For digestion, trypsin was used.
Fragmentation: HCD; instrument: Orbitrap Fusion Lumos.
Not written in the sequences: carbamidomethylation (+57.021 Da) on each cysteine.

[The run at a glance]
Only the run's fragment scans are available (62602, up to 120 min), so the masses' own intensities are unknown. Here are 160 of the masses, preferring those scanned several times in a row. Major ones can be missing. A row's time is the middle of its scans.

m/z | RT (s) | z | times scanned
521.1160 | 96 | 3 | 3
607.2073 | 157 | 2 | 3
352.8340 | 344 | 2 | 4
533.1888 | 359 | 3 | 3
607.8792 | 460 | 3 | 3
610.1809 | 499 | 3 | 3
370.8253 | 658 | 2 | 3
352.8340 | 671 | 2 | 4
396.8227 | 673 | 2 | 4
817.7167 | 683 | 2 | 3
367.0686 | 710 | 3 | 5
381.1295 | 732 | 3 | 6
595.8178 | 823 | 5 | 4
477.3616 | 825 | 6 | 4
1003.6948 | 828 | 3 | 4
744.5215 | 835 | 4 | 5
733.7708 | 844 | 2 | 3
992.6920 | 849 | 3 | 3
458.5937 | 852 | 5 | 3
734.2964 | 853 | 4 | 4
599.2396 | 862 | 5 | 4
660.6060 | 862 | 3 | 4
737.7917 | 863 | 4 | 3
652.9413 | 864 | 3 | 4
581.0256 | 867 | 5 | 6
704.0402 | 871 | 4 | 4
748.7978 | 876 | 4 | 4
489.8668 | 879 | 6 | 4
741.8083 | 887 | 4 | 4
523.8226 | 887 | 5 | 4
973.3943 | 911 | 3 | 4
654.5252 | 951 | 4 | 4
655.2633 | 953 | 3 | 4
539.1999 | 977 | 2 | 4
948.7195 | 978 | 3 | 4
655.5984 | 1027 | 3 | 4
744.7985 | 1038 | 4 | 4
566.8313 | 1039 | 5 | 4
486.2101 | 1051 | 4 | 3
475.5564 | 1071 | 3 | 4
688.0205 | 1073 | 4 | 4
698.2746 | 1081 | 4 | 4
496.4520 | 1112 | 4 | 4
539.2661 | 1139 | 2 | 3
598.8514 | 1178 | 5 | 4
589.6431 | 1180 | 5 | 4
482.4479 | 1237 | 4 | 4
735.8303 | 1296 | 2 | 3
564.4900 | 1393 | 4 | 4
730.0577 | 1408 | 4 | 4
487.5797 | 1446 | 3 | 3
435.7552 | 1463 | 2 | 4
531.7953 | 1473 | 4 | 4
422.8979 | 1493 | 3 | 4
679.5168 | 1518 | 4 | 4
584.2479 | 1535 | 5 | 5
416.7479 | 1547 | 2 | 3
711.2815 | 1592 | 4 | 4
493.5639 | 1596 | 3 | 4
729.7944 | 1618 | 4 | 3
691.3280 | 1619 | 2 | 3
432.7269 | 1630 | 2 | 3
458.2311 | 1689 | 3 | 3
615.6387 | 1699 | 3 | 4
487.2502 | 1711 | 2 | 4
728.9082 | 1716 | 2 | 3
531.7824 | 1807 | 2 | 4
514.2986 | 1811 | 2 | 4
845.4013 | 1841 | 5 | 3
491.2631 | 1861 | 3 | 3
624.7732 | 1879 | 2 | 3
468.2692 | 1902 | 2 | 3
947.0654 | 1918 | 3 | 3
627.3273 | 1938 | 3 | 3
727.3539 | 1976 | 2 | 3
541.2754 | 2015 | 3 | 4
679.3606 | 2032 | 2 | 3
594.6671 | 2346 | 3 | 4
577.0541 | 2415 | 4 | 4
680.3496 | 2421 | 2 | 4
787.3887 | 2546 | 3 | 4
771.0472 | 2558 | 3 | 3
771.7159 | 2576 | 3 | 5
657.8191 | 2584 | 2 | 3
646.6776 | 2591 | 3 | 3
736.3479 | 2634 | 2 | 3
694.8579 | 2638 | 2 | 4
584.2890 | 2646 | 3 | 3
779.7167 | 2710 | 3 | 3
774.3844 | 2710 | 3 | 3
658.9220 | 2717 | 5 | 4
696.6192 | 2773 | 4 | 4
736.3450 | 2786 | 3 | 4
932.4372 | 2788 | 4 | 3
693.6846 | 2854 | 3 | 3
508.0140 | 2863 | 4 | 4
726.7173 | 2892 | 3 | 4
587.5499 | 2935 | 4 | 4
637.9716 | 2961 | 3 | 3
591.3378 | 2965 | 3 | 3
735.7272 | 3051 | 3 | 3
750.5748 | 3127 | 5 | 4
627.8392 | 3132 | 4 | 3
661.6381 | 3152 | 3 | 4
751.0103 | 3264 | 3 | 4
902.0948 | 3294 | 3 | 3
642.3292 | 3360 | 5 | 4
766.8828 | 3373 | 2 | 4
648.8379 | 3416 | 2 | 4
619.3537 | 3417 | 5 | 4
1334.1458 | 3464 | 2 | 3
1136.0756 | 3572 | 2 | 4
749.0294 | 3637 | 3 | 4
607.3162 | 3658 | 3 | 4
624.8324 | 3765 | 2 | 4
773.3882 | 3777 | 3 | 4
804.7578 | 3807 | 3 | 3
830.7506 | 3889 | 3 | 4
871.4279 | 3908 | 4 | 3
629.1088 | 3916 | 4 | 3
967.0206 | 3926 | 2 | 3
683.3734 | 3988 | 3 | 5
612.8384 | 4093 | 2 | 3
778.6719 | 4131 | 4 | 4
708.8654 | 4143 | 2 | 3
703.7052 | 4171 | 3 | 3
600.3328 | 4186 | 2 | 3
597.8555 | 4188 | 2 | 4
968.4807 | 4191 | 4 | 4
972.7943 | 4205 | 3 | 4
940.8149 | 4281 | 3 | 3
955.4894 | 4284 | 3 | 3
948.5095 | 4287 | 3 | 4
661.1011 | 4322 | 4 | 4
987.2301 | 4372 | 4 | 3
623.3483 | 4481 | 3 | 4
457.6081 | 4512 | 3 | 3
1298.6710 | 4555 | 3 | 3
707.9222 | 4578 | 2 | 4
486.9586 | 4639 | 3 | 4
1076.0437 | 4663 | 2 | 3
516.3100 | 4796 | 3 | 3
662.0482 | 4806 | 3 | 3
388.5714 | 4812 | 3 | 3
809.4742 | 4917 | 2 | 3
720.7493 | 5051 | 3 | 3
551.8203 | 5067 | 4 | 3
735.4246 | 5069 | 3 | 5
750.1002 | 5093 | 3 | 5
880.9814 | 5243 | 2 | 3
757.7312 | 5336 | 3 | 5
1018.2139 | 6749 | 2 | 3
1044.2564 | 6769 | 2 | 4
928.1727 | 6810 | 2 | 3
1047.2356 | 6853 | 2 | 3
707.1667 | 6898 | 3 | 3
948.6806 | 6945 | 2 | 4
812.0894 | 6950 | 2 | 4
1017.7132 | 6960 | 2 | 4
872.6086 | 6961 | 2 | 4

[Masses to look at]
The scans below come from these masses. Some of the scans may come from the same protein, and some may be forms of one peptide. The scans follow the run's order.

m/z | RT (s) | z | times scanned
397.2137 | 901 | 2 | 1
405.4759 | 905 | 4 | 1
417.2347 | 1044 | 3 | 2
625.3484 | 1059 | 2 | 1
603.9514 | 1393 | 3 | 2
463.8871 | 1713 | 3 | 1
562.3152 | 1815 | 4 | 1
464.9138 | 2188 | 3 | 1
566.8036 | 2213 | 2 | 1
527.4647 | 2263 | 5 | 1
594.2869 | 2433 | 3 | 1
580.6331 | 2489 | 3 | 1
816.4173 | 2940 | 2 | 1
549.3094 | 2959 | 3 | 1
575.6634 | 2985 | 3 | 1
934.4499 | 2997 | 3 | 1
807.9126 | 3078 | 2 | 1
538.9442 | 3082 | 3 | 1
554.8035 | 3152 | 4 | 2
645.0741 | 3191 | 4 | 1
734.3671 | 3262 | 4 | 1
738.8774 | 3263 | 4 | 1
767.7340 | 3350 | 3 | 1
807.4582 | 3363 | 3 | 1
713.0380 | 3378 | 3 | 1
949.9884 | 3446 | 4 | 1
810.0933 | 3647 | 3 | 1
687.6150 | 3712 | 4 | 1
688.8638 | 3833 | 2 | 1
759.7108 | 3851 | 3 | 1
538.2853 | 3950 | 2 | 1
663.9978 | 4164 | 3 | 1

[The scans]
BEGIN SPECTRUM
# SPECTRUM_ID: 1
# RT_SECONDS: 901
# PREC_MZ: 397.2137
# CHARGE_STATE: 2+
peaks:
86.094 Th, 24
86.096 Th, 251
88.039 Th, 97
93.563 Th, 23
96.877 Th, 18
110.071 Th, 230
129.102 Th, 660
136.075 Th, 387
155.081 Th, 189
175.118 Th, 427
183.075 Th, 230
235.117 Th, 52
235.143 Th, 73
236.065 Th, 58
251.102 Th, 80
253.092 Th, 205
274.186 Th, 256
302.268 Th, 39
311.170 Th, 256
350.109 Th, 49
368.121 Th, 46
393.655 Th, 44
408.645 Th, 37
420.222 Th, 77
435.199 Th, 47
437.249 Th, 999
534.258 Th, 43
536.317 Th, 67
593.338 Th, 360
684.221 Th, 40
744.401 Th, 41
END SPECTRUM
Explained peaks: 437.25 [y3]; 175.12 [y1]; 136.08 [immonium Y]; 593.34 [y5]; 274.19 [y2]; 183.08 [b2-H2O]; 420.22 [y3-NH3]; 536.32 [y4]
Candidate peptides:
1. EAGVYVR (0.95)

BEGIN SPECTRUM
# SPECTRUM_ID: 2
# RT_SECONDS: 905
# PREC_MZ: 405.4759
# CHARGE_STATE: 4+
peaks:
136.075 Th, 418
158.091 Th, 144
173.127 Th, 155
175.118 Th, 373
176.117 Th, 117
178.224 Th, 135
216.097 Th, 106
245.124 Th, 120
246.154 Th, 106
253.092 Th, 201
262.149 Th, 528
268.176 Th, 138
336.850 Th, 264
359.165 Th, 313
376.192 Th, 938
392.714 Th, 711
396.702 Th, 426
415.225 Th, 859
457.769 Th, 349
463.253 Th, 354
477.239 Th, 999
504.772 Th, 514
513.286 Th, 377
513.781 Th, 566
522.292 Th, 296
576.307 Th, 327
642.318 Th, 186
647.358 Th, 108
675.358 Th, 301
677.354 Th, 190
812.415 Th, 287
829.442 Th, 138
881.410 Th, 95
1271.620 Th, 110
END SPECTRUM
Explained peaks: 477.24 [y4]; 376.19 [y3]; 415.23 [b6(2+)]; 513.78 [b8-NH3(2+)]; 262.15 [y2]; 136.08 [immonium Y]; 513.29 [b8-H2O(2+)]; 175.12 [y1]; 463.25 [b7-NH3(2+)]; 576.31 [y5]; 359.17 [y3-NH3]; 675.36 [b5-NH3]; 522.29 [b8(2+)]; 812.42 [b6-NH3]; 677.35 [y6]; 158.09 [y1-NH3]; 829.44 [b6]; 268.18 [b2-NH3]; 245.12 [y2-NH3]; 216.10 [TN internal]
Candidate peptides:
1. KRPFYHLTVTNSR (0.99)

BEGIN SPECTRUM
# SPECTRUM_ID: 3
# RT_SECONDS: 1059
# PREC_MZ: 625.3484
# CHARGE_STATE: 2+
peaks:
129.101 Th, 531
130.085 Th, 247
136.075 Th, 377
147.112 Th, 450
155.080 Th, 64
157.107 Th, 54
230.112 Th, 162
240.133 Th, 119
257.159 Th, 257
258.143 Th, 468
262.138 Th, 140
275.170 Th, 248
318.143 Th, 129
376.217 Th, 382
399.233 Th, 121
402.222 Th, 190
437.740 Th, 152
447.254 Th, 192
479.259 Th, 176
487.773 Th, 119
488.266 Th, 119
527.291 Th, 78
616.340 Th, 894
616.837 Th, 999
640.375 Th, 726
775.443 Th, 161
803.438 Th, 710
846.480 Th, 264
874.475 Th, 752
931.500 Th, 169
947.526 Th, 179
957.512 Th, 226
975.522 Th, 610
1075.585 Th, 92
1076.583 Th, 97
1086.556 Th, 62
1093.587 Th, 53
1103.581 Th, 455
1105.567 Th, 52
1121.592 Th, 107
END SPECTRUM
Explained peaks: 616.84 [precursor-NH3(2+)]; 616.34 [precursor-H2O(2+)]; 975.52 [b9]; 129.10 [y1-H2O]; 258.14 [y3-NH3]; 1103.58 [b11]; 147.11 [y1]; 846.48 [b8]; 257.16 [y3-H2O]; 275.17 [y3]; 130.09 [y1-NH3]; 957.51 [b9-H2O]; 947.53 [a9]; 479.26 [b9-H2O(2+)]; 775.44 [b7]; 488.27 [b9(2+)]; 1076.58 [a11+i]; 1075.59 [a11]; 1086.56 [b11-NH3]
Candidate peptides:
1. SFGTIRIAEAGK (0.90)

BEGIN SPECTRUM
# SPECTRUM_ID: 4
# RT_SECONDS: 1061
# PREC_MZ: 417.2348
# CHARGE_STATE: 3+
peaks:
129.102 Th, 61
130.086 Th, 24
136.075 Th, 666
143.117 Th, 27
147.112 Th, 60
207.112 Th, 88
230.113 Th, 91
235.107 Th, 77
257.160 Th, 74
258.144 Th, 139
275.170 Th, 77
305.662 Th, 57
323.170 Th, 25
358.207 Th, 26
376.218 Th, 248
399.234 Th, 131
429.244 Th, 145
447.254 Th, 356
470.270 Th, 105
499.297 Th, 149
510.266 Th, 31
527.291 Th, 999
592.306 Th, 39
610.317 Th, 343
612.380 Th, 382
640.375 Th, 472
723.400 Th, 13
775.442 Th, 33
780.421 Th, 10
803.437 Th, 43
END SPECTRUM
Same neutral mass as scan 3, in a different charge state and at about the same time. The peaks in common include scan 3's b7, y1 and y3.
Explained peaks: 499.30 [y10-H2O(2+)]; 258.14 [y3-NH3]; 207.11 [a2]; 235.11 [b2]; 275.17 [y3]; 257.16 [y3-H2O]; 129.10 [y1-H2O]; 147.11 [y1]; 775.44 [b7]; 323.17 [b6-NH3(2+)]; 130.09 [y1-NH3]
Candidate peptides:
1. SFGTIRIAEAGK (0.90)

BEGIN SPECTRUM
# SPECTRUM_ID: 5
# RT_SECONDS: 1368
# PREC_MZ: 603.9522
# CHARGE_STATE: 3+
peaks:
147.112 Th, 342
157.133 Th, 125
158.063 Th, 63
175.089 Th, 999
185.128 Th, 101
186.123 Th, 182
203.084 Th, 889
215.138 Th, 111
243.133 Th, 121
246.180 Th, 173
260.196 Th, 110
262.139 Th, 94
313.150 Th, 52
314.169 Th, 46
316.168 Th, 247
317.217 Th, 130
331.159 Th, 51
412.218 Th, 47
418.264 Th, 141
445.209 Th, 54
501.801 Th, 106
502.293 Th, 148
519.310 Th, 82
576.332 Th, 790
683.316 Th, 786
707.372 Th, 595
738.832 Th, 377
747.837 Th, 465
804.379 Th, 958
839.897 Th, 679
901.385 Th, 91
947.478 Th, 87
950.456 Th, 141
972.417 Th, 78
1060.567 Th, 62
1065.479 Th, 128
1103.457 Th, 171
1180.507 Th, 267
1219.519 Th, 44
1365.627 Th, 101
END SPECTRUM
Explained peaks: 175.09 [a2]; 804.38 [y15(2+)]; 203.08 [b2]; 576.33 [y6]; 683.32 [y13(2+)]; 839.90 [y16(2+)]; 707.37 [y7]; 747.84 [y14(2+)]; 738.83 [y14-H2O(2+)]; 147.11 [y1]; 1180.51 [y11]; 316.17 [b3]; 186.12 [GK internal]; 246.18 [y2]; 1103.46 [b10]; 950.46 [y9]; 418.26 [y4]; 317.22 [y3]; 1065.48 [y10]; 157.13 [AL-CO internal]; 243.13 [LE internal]; 215.14 [LE-CO internal]; 185.13 [AL internal]; 1365.63 [y13]; 519.31 [y5]; 445.21 [b4]; 331.16 [GTTA internal]; 314.17 [ALE internal]
Candidate peptides:
1. MALEGKDDNEMGTTAVK (0.99)

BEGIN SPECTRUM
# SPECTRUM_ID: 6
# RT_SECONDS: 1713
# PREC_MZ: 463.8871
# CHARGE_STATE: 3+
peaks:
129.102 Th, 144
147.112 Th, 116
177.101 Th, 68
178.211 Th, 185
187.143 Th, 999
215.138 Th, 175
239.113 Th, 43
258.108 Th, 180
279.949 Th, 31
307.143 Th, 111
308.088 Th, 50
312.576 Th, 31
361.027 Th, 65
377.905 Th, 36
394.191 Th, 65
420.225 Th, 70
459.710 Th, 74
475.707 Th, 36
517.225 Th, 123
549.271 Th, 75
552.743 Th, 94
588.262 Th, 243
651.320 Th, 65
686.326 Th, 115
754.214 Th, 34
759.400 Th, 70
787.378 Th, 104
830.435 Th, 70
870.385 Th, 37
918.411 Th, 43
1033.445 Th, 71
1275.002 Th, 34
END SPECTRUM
Explained peaks: 187.14 [a2]; 588.26 [y10(2+)]; 258.11 [AAD internal]; 215.14 [b2]; 129.10 [y1-H2O]; 517.23 [y8(2+)]; 147.11 [y1]; 686.33 [y5]; 307.14 [y2]; 787.38 [y6]; 552.74 [y9(2+)]; 549.27 [y4]; 459.71 [y7(2+)]; 1033.45 [y8]; 420.23 [y3]; 394.19 [y6(2+)]; 918.41 [y7]; 239.11 [TH internal]
Candidate peptides:
1. TLAADMTHEICK (0.99)

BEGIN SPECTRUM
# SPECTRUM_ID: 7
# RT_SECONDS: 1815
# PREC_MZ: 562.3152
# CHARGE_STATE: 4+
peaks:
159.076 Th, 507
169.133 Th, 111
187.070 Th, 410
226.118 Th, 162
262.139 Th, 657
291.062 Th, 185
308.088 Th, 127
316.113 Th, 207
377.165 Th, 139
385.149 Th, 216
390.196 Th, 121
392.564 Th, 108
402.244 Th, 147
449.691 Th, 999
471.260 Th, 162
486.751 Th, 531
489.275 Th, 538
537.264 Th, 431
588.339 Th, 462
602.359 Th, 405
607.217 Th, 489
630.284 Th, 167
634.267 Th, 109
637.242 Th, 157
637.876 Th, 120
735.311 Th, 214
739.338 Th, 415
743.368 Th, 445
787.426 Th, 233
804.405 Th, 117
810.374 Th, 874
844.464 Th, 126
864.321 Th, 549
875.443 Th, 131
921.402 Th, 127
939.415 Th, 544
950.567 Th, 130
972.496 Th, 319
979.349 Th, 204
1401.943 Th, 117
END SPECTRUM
Explained peaks: 486.75 [y10(2+)]; 588.34 [y6]; 972.50 [y10]; 875.44 [y9]; 950.57 [b9]; 637.88 [b12(2+)]; 804.41 [y8]; 169.13 [a2]; 392.56 [b11(3+)]
Candidate peptides:
1. PVKDPSKVVPQVPAESADAALK (0.90)
Probably mixed in: VYTHEIPGGQLSNLR, charge 3, m/z 561.96; its peaks: 402.24 [y3]; 489.28 [y4]; 602.36 [y5]; 630.28 [b5]; 743.37 [b6]; 844.46 [y8]

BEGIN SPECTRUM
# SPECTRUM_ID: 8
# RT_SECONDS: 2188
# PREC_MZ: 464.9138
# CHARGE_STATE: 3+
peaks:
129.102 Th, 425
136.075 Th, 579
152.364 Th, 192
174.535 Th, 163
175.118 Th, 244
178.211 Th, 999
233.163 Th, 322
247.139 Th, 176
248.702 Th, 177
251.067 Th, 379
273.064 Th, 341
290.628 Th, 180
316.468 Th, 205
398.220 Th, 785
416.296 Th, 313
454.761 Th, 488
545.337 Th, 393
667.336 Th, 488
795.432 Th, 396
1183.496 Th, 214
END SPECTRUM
Explained peaks: 398.22 [y6(2+)]; 136.08 [immonium Y]; 454.76 [y7(2+)]; 795.43 [y6]; 545.34 [y4]; 416.30 [y3]; 175.12 [y1]
Candidate peptides:
1. NPSWLSYEKLR (0.99)

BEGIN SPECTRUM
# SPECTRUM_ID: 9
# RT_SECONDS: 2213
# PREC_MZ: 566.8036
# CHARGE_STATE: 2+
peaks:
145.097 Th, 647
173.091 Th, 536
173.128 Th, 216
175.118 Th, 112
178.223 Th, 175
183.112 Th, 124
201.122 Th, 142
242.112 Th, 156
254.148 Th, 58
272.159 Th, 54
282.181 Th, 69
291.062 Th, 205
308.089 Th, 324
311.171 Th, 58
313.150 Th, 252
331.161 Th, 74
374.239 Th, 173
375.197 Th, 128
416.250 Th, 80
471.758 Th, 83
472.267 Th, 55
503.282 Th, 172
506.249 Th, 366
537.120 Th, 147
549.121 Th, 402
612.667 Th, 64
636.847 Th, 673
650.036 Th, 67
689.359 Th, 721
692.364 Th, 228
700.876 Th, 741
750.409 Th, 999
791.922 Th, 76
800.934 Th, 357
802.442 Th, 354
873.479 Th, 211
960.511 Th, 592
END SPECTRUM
Explained peaks: 689.36 [y6]; 145.10 [a2]; 960.51 [y9]; 173.09 [b2]; 802.44 [y7]; 313.15 [b4-H2O]; 873.48 [y8]; 374.24 [y4]; 503.28 [y5]; 242.11 [b3-H2O]; 471.76 [y9-H2O(2+)]; 331.16 [b4]; 254.15 [SAI-H2O internal]; 272.16 [SAI internal]
Candidate peptides:
1. TASAIWQ(deam)GGLK (0.99)

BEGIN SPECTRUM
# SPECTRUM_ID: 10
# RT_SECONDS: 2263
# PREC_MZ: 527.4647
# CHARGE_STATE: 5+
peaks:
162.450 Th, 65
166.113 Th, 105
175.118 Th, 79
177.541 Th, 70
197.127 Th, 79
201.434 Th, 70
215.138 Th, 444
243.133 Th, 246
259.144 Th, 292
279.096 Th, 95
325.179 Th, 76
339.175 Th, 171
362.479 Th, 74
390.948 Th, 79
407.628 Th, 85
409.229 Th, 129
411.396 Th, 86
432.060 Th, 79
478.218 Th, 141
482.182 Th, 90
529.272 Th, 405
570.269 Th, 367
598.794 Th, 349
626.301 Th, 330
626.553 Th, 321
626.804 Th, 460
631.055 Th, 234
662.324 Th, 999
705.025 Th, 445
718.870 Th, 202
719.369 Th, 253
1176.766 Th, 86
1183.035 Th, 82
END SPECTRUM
Explained peaks: 662.32 [y11(2+)]; 626.80 [y10(2+)]; 705.03 [y18(3+)]; 215.14 [a2]; 570.27 [y9(2+)]; 259.14 [y4(2+)]; 719.37 [y12(2+)+i]; 243.13 [b2]; 718.87 [y12(2+)]; 166.11 [y2(2+)]; 279.10 [YD internal]; 175.12 [y1]
Candidate peptides:
1. IEYDPNRTAHIALLCYADGERR (0.90)

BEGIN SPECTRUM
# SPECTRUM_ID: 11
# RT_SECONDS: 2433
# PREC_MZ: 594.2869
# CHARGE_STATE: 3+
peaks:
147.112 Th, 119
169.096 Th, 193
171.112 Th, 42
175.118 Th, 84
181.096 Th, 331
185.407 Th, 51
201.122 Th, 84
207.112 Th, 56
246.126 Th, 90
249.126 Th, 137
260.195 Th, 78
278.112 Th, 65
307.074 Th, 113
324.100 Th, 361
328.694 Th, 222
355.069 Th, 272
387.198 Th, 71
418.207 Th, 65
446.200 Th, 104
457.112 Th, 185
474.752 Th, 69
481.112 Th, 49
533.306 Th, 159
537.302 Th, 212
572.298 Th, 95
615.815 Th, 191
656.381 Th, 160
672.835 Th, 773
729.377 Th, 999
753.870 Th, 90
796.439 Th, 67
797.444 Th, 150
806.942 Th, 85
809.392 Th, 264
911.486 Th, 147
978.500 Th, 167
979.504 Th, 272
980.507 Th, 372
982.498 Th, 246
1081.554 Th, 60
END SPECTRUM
Explained peaks: 729.38 [y12(2+)]; 672.84 [y11(2+)]; 324.10 [b2]; 809.39 [y13(2+)]; 328.69 [y5(2+)]; 615.82 [y10(2+)]; 656.38 [y5]; 572.30 [y9(2+)]; 387.20 [y3]
Candidate peptides:
1. YCINSVCIDLRPRD (0.99)

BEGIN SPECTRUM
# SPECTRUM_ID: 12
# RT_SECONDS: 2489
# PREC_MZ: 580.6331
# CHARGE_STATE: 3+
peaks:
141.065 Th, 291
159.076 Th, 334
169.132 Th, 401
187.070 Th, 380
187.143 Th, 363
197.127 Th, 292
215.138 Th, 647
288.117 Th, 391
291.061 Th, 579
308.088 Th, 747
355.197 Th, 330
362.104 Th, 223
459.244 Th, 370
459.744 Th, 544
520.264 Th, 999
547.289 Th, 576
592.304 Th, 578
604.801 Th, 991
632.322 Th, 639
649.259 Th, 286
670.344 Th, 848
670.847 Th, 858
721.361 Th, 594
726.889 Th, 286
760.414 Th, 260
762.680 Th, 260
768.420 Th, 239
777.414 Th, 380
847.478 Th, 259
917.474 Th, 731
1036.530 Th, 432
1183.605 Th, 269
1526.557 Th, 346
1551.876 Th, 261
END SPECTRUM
Explained peaks: 670.85 [y12(2+)+i]; 670.34 [y12(2+)]; 632.32 [y6]; 592.30 [y10(2+)]; 1036.53 [y9]; 288.12 [b3]; 187.07 [b2]; 777.41 [y14(2+)]; 159.08 [a2]; 355.20 [EKP internal]; 726.89 [y13(2+)]; 1183.61 [y10]; 760.41 [y7]; 768.42 [y14-H2O(2+)]
Candidate peptides:
1. ADTLGVFFEKPGTETK (0.90)

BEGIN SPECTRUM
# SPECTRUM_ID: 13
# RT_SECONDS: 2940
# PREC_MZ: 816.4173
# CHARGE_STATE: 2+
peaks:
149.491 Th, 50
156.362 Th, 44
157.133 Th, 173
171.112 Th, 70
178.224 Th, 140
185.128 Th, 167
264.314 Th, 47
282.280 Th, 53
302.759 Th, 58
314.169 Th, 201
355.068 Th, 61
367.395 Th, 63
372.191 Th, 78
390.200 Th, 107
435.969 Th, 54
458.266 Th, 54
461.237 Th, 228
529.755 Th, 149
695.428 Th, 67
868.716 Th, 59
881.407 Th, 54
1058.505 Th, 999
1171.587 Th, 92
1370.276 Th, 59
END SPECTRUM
Explained peaks: 1058.51 [y9]; 461.24 [b4]; 314.17 [b3]; 157.13 [a2]; 185.13 [b2]; 529.76 [y9(2+)]; 390.20 [IEF internal]; 1171.59 [y10]; 372.19 [IEF-H2O internal]
Candidate peptides:
1. AIEFLPSEEQLAER (0.90)

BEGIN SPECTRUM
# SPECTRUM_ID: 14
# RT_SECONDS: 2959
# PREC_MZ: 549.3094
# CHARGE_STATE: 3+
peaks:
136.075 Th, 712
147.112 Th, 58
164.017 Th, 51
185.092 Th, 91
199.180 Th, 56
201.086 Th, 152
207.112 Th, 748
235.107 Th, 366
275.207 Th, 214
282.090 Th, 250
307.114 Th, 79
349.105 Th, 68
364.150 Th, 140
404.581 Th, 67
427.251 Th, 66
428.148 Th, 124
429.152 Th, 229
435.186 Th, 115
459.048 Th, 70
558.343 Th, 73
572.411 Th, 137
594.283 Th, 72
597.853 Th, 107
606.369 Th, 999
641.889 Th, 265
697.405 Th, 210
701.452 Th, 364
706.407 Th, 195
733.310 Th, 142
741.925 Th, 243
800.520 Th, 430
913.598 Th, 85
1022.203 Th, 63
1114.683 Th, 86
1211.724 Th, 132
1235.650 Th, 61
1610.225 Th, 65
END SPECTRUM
Explained peaks: 606.37 [y11(2+)]; 207.11 [a2]; 136.08 [immonium Y]; 800.52 [y7]; 235.11 [b2]; 701.45 [y6]; 641.89 [y12(2+)]; 741.93 [y14(2+)]; 697.41 [y13-H2O(2+)]; 706.41 [y13(2+)]; 201.09 [AE internal]; 733.31 [b7]; 364.15 [b3]; 572.41 [y5]; 1211.72 [y11]; 435.19 [b4]; 597.85 [y11-NH3(2+)]; 185.09 [PS internal]; 1114.68 [y10]; 913.60 [y8]; 147.11 [y1]
Candidate peptides:
1. YAEAPSNIVEALVK(me)K (0.15)
2. YAEAPSNIVE(me)ALVKK (0.15)
3. something unlisted (0.70)
The doubt is over which residue is modified.

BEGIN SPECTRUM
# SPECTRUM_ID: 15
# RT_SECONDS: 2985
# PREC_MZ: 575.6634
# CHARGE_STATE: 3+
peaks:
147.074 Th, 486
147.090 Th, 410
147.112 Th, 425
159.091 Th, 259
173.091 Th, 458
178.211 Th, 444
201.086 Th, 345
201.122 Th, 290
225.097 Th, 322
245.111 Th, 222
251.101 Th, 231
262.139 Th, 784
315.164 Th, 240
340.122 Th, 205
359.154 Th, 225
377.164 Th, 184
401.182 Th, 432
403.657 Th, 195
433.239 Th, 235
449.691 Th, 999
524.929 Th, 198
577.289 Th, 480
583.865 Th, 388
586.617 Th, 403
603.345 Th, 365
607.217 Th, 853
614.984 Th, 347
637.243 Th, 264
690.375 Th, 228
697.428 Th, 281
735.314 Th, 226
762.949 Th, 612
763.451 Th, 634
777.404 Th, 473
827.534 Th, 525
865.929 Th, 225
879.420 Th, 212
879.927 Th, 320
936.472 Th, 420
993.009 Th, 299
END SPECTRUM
Explained peaks: 763.45 [y14(2+)+i]; 762.95 [y14(2+)]; 827.53 [y7]; 173.09 [a2]; 147.11 [y1]; 583.87 [y11(2+)]; 201.09 [b2]; 697.43 [y13(2+)]
Candidate peptides:
1. AEMNIGPGKPLPLFLK (0.90)

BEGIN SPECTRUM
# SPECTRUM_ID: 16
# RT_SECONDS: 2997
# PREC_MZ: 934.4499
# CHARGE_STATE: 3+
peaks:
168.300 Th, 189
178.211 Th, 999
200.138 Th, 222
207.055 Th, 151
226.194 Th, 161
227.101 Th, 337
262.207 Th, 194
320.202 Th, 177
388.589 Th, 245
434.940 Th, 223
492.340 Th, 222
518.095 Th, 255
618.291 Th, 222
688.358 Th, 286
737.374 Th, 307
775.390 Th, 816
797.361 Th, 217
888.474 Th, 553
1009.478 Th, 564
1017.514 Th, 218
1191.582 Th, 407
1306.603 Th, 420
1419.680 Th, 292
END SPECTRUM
Explained peaks: 775.39 [y7]; 1009.48 [b10]; 888.47 [y8]; 1306.60 [y12]; 1191.58 [y11]; 227.10 [PE internal]; 737.37 [b7]; 1419.68 [y13]; 688.36 [y6]; 618.29 [b12(2+)]; 200.14 [a2]; 1017.51 [y9]; 797.36 [b15-NH3(2+)]
Candidate peptides:
1. NIAMHVAASNPEFLDSSEISAEAIER (0.90)

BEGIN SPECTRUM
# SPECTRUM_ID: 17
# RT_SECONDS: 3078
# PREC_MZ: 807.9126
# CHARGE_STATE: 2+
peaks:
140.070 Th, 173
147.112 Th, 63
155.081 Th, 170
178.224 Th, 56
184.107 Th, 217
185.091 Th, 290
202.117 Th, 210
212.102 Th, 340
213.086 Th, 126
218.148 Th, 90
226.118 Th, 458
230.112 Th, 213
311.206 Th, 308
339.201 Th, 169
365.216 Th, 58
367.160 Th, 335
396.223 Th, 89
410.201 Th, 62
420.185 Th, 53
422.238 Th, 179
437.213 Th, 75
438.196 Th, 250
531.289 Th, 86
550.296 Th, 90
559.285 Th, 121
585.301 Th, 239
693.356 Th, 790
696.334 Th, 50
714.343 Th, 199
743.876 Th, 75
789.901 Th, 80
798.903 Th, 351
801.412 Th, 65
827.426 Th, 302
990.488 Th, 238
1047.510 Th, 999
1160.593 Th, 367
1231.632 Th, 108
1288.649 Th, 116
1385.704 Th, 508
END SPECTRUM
Explained peaks: 1047.51 [y9]; 693.36 [y13(2+)]; 1385.70 [y13]; 226.12 [PGA internal]; 1160.59 [y10]; 798.90 [precursor-H2O(2+)]; 212.10 [b2-H2O]; 367.16 [b4-NH3]; 827.43 [y7]; 438.20 [b5-NH3]; 585.30 [y5]; 990.49 [y8]; 230.11 [b2]; 202.12 [a2]; 714.34 [y6]; 422.24 [y4]; 155.08 [PG internal]; 339.20 [PGAI internal]; 213.09 [b2-NH3]; 559.29 [PGAIGY internal]; 1288.65 [y12]; 1231.63 [y11]; 218.15 [y2]; 550.30 [b6-H2O]; 396.22 [PGAIG internal]; 743.88 [y14(2+)]; 437.21 [b5-H2O]; 147.11 [y1]; 365.22 [y3]; 696.33 [y6-H2O]
Candidate peptides:
1. QTPGAIGYIEYGFAK (0.99)

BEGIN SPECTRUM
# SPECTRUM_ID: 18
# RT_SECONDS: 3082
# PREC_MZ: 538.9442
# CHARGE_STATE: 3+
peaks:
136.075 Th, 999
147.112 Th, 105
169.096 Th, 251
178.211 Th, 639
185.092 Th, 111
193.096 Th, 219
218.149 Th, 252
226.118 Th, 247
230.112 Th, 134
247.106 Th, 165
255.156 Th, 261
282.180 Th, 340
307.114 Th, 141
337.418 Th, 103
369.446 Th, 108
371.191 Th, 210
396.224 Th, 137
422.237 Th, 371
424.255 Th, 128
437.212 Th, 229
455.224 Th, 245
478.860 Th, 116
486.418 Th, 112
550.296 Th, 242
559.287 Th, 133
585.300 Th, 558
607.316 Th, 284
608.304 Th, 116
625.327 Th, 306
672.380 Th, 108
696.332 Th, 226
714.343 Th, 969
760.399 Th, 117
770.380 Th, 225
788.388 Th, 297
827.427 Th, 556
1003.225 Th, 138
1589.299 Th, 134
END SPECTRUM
The same neutral mass as scan 17, in a different charge state and at about the same time. Shared peaks include that scan's b2, y1, y2, y4, y5, y6 and y7.
Explained peaks: 136.08 [immonium Y]; 714.34 [y6]; 585.30 [y5]; 827.43 [y7]; 422.24 [y4]; 625.33 [b7]; 788.39 [b8]; 607.32 [b7-H2O]; 218.15 [y2]; 226.12 [PGA internal]; 455.22 [b5]; 550.30 [b6-H2O]; 437.21 [b5-H2O]; 696.33 [y6-H2O]; 770.38 [b8-H2O]; 396.22 [PGAIG internal]; 230.11 [b2]; 559.29 [PGAIGY internal]; 760.40 [a8]; 608.30 [b7-NH3]; 147.11 [y1]
Candidate peptides:
1. QTPGAIGYIEYGFAK (0.99)

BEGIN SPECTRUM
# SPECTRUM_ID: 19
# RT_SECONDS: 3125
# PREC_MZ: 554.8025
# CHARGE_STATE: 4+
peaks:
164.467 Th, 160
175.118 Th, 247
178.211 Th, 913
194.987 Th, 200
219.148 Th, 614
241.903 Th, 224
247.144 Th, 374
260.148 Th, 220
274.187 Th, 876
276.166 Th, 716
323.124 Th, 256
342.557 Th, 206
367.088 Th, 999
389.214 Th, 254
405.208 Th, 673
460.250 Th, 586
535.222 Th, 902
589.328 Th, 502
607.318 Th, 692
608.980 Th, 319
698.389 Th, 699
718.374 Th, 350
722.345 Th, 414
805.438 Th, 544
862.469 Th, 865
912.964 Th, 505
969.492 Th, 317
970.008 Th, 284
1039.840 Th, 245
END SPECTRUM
Explained peaks: 274.19 [y2]; 698.39 [b13(2+)]; 607.32 [y5]; 460.25 [y4]; 805.44 [b15(2+)]; 722.35 [y6]; 389.21 [y3]; 175.12 [y1]
Candidate peptides:
1. GISDIIKRPGMINVDFADVR (0.90)

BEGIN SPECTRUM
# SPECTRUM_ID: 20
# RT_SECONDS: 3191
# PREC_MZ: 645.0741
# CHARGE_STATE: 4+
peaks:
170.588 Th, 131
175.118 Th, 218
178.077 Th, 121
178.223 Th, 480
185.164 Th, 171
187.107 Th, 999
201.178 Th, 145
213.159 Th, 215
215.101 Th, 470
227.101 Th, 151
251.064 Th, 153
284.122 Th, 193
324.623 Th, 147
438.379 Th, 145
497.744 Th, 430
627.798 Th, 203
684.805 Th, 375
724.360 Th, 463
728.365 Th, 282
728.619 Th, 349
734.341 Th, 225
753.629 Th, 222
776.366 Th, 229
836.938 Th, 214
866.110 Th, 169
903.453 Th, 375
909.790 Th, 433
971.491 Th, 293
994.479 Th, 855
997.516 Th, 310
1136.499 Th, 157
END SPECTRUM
Explained peaks: 994.48 [y8]; 497.74 [y8(2+)]; 684.81 [y11(2+)]; 997.52 [b9]; 734.34 [y12(2+)]; 175.12 [y1]; 213.16 [b2]; 185.16 [a2]
Candidate peptides:
1. IVLQLDGEEIVDCVPDIGYHHR (0.90)

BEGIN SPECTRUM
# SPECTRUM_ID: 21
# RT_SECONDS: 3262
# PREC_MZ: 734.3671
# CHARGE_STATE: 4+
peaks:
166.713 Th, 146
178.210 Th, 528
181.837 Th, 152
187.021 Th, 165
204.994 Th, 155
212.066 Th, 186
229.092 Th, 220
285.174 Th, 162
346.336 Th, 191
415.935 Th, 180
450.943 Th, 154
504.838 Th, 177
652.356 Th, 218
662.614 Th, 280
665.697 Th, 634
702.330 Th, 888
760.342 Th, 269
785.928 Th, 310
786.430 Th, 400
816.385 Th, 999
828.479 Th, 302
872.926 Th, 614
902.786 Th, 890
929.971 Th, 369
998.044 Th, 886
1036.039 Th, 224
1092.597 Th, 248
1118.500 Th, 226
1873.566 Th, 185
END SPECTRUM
Explained peaks: 816.39 [y13(2+)]; 902.79 [y22(3+)]; 702.33 [y11(2+)]; 872.93 [y14(2+)]; 1118.50 [y9]; 229.09 [b2]; 212.07 [b2-NH3]
Candidate peptides:
1. NNPECHLIVLLIDERPEEVTEMQR (0.60)
2. something unlisted (0.40)

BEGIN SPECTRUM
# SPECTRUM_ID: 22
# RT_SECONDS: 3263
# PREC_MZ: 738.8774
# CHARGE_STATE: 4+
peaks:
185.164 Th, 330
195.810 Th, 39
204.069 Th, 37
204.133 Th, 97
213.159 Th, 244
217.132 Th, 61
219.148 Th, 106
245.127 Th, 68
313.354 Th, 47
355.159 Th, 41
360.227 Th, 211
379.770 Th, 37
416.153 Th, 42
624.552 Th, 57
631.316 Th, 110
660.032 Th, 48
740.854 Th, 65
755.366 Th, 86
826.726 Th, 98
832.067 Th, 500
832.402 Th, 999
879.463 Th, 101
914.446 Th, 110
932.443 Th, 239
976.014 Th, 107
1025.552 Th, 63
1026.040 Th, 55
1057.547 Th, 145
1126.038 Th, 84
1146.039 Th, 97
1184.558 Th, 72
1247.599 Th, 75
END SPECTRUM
Explained peaks: 832.40 [y24(3+)+i]; 832.07 [y24(3+)]; 185.16 [a2]; 213.16 [b2]; 932.44 [y18(2+)]; 360.23 [b3]; 631.32 [PFSNGK internal]; 204.13 [y2]; 755.37 [y14(2+)]; 1247.60 [y24(2+)]; 1184.56 [y11]; 245.13 [PF internal]; 217.13 [PF-CO internal]; 355.16 [PAGE internal]
Candidate peptides:
1. VIFVPFSNGKPAGEPIDFATGFRGEDGK (0.90)

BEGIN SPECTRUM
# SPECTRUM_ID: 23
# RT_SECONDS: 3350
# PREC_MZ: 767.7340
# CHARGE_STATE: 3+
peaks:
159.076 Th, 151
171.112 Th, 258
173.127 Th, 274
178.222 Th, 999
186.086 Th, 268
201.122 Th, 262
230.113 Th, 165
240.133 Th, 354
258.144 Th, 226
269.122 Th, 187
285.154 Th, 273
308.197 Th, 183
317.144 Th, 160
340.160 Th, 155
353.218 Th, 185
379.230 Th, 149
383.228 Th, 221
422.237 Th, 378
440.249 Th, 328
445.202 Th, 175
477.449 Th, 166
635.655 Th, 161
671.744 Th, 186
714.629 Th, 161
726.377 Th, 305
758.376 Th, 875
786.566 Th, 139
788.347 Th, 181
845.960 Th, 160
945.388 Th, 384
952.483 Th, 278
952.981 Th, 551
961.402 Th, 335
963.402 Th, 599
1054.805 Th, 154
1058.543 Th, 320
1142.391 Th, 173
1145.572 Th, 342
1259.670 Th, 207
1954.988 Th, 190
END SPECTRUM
Explained peaks: 952.98 [y17(2+)+i]; 1058.54 [y19(2+)]; 952.48 [y17(2+)]; 285.15 [b3]; 186.09 [b2]; 201.12 [y2-NH3]; 845.96 [b16(2+)]
Candidate peptides:
1. GQVLPPIALGTPHVFYDYDAK (0.60)
2. something unlisted (0.40)

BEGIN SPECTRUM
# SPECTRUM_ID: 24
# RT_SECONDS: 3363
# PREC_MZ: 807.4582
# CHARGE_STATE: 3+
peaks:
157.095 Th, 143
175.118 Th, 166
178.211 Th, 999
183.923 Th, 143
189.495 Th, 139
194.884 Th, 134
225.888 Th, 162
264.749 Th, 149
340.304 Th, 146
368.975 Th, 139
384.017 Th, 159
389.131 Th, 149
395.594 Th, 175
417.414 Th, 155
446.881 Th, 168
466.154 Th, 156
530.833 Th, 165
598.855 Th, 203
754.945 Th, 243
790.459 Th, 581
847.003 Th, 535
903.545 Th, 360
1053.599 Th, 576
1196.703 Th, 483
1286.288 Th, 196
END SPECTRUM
Explained peaks: 790.46 [y16(2+)]; 1053.60 [y21(2+)]; 847.00 [y17(2+)]; 1196.70 [y11]; 903.55 [y18(2+)]; 754.95 [y15(2+)]; 598.86 [y11(2+)]; 175.12 [y1]; 157.10 [b2]
Candidate peptides:
1. GVSAGDQLIAGALAPIKAGNSLQLR (0.90)

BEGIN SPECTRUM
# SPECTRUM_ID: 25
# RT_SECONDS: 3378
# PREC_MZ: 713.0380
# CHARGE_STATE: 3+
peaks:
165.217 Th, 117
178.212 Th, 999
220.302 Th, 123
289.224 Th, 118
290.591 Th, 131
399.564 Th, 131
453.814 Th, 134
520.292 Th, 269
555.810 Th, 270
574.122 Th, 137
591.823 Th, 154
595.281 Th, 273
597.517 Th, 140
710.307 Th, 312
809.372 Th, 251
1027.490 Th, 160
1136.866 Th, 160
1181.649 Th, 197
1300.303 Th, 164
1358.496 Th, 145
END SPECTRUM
Explained peaks: 710.31 [y6]; 595.28 [y5]; 555.81 [b10(2+)]; 520.29 [b9(2+)]; 809.37 [y7]; 1181.65 [b11]; 1027.49 [y9]
Candidate peptides:
1. ITRIEPSLEAAFVDFGSER (0.90)

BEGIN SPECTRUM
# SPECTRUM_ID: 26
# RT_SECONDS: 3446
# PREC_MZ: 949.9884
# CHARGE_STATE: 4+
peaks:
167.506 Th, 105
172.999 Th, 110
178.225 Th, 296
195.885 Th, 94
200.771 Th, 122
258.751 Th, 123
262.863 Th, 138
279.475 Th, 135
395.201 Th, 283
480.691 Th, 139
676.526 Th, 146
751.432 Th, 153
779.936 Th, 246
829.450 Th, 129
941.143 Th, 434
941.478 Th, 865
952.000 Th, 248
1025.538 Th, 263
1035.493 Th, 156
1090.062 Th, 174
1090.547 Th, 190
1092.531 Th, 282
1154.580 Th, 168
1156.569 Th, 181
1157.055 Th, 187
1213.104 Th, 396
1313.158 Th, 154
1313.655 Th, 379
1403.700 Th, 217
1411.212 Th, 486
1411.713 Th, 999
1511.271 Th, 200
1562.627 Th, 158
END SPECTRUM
Explained peaks: 1411.71 [y24(2+)+i]; 941.48 [y24(3+)+i]; 1411.21 [y24(2+)]; 941.14 [y24(3+)]; 1213.10 [y20(2+)]; 1313.66 [y22(2+)+i]; 395.20 [y3]; 1511.27 [y26(2+)]; 1156.57 [y19(2+)]; 1035.49 [y17(2+)]; 1313.16 [y22(2+)]
Candidate peptides:
1. IFTEEGVSIPVTVIEIEPNRVTQFKTEETDGYR (0.60)
2. something unlisted (0.40)

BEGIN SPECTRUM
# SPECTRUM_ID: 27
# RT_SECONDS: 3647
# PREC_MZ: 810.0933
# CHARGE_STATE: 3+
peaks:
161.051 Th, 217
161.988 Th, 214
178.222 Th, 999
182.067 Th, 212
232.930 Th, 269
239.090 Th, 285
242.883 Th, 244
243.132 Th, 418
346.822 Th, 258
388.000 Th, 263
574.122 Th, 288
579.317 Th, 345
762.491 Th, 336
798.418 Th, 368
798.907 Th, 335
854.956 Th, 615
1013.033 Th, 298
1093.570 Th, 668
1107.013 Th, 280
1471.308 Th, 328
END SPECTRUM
Explained peaks: 1093.57 [y18(2+)]; 854.96 [y14(2+)]; 243.13 [b2]; 798.42 [y13(2+)]; 579.32 [y4]
Candidate peptides:
1. LEYNSLLYVPARAPFDLYQR (0.60)
2. something unlisted (0.40)

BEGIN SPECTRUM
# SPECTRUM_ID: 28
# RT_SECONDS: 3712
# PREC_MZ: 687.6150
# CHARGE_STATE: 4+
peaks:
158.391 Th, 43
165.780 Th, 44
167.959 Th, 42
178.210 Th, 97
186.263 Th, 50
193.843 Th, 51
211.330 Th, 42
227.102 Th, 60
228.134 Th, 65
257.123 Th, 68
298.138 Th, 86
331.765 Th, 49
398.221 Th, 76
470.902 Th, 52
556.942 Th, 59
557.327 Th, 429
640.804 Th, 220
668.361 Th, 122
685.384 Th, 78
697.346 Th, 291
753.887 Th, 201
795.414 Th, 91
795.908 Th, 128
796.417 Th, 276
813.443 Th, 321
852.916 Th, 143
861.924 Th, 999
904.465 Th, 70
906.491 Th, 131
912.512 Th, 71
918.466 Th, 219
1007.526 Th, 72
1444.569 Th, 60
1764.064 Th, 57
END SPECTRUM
Explained peaks: none made
Candidate peptides: unassigned

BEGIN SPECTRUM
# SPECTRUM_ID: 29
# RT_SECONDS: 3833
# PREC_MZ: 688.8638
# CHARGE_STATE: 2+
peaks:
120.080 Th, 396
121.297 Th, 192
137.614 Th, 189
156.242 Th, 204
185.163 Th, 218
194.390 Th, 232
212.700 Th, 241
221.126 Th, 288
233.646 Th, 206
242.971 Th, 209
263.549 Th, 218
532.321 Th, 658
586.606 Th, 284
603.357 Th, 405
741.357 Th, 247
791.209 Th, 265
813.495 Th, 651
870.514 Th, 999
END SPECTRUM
Explained peaks: 870.51 [y8]; 532.32 [y4]; 813.50 [y7]; 603.36 [y5]; 120.08 [immonium F]
Candidate peptides:
1. EETFGPLAPLFR (0.90)

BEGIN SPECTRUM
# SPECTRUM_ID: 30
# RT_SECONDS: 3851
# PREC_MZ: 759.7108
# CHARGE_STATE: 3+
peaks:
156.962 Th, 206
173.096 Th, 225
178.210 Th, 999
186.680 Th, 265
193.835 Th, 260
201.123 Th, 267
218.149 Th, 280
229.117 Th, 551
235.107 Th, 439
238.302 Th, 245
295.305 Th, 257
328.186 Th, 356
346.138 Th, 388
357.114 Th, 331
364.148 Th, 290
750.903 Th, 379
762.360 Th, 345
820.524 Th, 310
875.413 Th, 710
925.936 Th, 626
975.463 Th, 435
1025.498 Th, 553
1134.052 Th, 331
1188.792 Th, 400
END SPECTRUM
Explained peaks: 875.41 [y15(2+)]; 925.94 [y16(2+)]; 229.12 [b2]; 975.46 [y17(2+)]; 328.19 [b3]; 762.36 [y13(2+)]; 201.12 [a2]
Candidate peptides:
1. VEVVTPEDYLGDVMGDLNRR (0.90)

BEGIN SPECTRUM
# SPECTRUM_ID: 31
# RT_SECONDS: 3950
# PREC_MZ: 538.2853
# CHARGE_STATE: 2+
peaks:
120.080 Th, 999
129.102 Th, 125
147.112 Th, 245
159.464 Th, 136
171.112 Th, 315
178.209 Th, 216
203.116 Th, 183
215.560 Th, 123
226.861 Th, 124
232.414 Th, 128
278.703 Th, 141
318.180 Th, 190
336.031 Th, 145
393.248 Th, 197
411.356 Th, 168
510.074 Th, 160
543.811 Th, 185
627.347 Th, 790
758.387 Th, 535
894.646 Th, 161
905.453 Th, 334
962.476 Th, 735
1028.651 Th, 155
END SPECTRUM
Explained peaks: 120.08 [immonium F]; 627.35 [y5]; 962.48 [y8]; 758.39 [y6]; 905.45 [y7]; 171.11 [b2]; 147.11 [y1]; 393.25 [y3]; 318.18 [b3]; 129.10 [y1-H2O]
Candidate peptides:
1. LGFMSFFVK (0.99)

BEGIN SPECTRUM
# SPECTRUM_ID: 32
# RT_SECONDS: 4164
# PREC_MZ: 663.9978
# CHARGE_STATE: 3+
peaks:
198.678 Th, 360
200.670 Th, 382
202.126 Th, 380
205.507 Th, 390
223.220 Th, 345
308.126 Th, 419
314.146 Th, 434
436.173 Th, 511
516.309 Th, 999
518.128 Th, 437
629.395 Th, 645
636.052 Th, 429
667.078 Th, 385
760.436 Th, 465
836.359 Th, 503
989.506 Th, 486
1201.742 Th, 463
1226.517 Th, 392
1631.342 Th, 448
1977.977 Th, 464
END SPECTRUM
Explained peaks: 516.31 [y4]; 629.40 [y5]; 989.51 [y8]; 760.44 [y6]
Candidate peptides:
1. LSAEVADSDLDNMLEVLR (0.60)
2. something unlisted (0.40)

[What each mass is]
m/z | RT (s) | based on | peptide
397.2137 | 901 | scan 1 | EAGVYVR
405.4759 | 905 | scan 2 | KRPFYHLTVTNSR
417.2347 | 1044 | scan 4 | SFGTIRIAEAGK
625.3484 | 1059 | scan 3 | SFGTIRIAEAGK
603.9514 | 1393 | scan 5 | MALEGKDDNEMGTTAVK
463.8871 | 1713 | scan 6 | TLAADMTHEICK
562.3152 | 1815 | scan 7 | PVKDPSKVVPQVPAESADAALK
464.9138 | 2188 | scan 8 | NPSWLSYEKLR
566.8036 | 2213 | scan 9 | TASAIWQ(deam)GGLK
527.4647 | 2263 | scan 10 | IEYDPNRTAHIALLCYADGERR
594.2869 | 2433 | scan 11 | YCINSVCIDLRPRD
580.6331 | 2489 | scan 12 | ADTLGVFFEKPGTETK
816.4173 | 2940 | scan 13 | AIEFLPSEEQLAER
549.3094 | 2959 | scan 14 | YAEAPSNIVEALVK(me)K (only a guess)
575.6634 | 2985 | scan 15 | AEMNIGPGKPLPLFLK
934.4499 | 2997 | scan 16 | NIAMHVAASNPEFLDSSEISAEAIER
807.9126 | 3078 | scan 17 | QTPGAIGYIEYGFAK
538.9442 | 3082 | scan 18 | QTPGAIGYIEYGFAK
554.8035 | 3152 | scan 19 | GISDIIKRPGMINVDFADVR
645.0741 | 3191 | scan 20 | IVLQLDGEEIVDCVPDIGYHHR
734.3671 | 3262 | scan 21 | NNPECHLIVLLIDERPEEVTEMQR (uncertain)
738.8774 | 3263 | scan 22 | VIFVPFSNGKPAGEPIDFATGFRGEDGK
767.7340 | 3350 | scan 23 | GQVLPPIALGTPHVFYDYDAK (uncertain)
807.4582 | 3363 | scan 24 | GVSAGDQLIAGALAPIKAGNSLQLR
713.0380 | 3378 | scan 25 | ITRIEPSLEAAFVDFGSER
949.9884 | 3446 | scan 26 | IFTEEGVSIPVTVIEIEPNRVTQFKTEETDGYR (uncertain)
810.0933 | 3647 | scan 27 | LEYNSLLYVPARAPFDLYQR (uncertain)
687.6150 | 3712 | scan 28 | no label
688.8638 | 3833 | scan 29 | EETFGPLAPLFR
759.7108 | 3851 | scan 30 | VEVVTPEDYLGDVMGDLNRR
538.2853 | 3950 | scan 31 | LGFMSFFVK
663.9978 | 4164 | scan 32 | LSAEVADSDLDNMLEVLR (uncertain)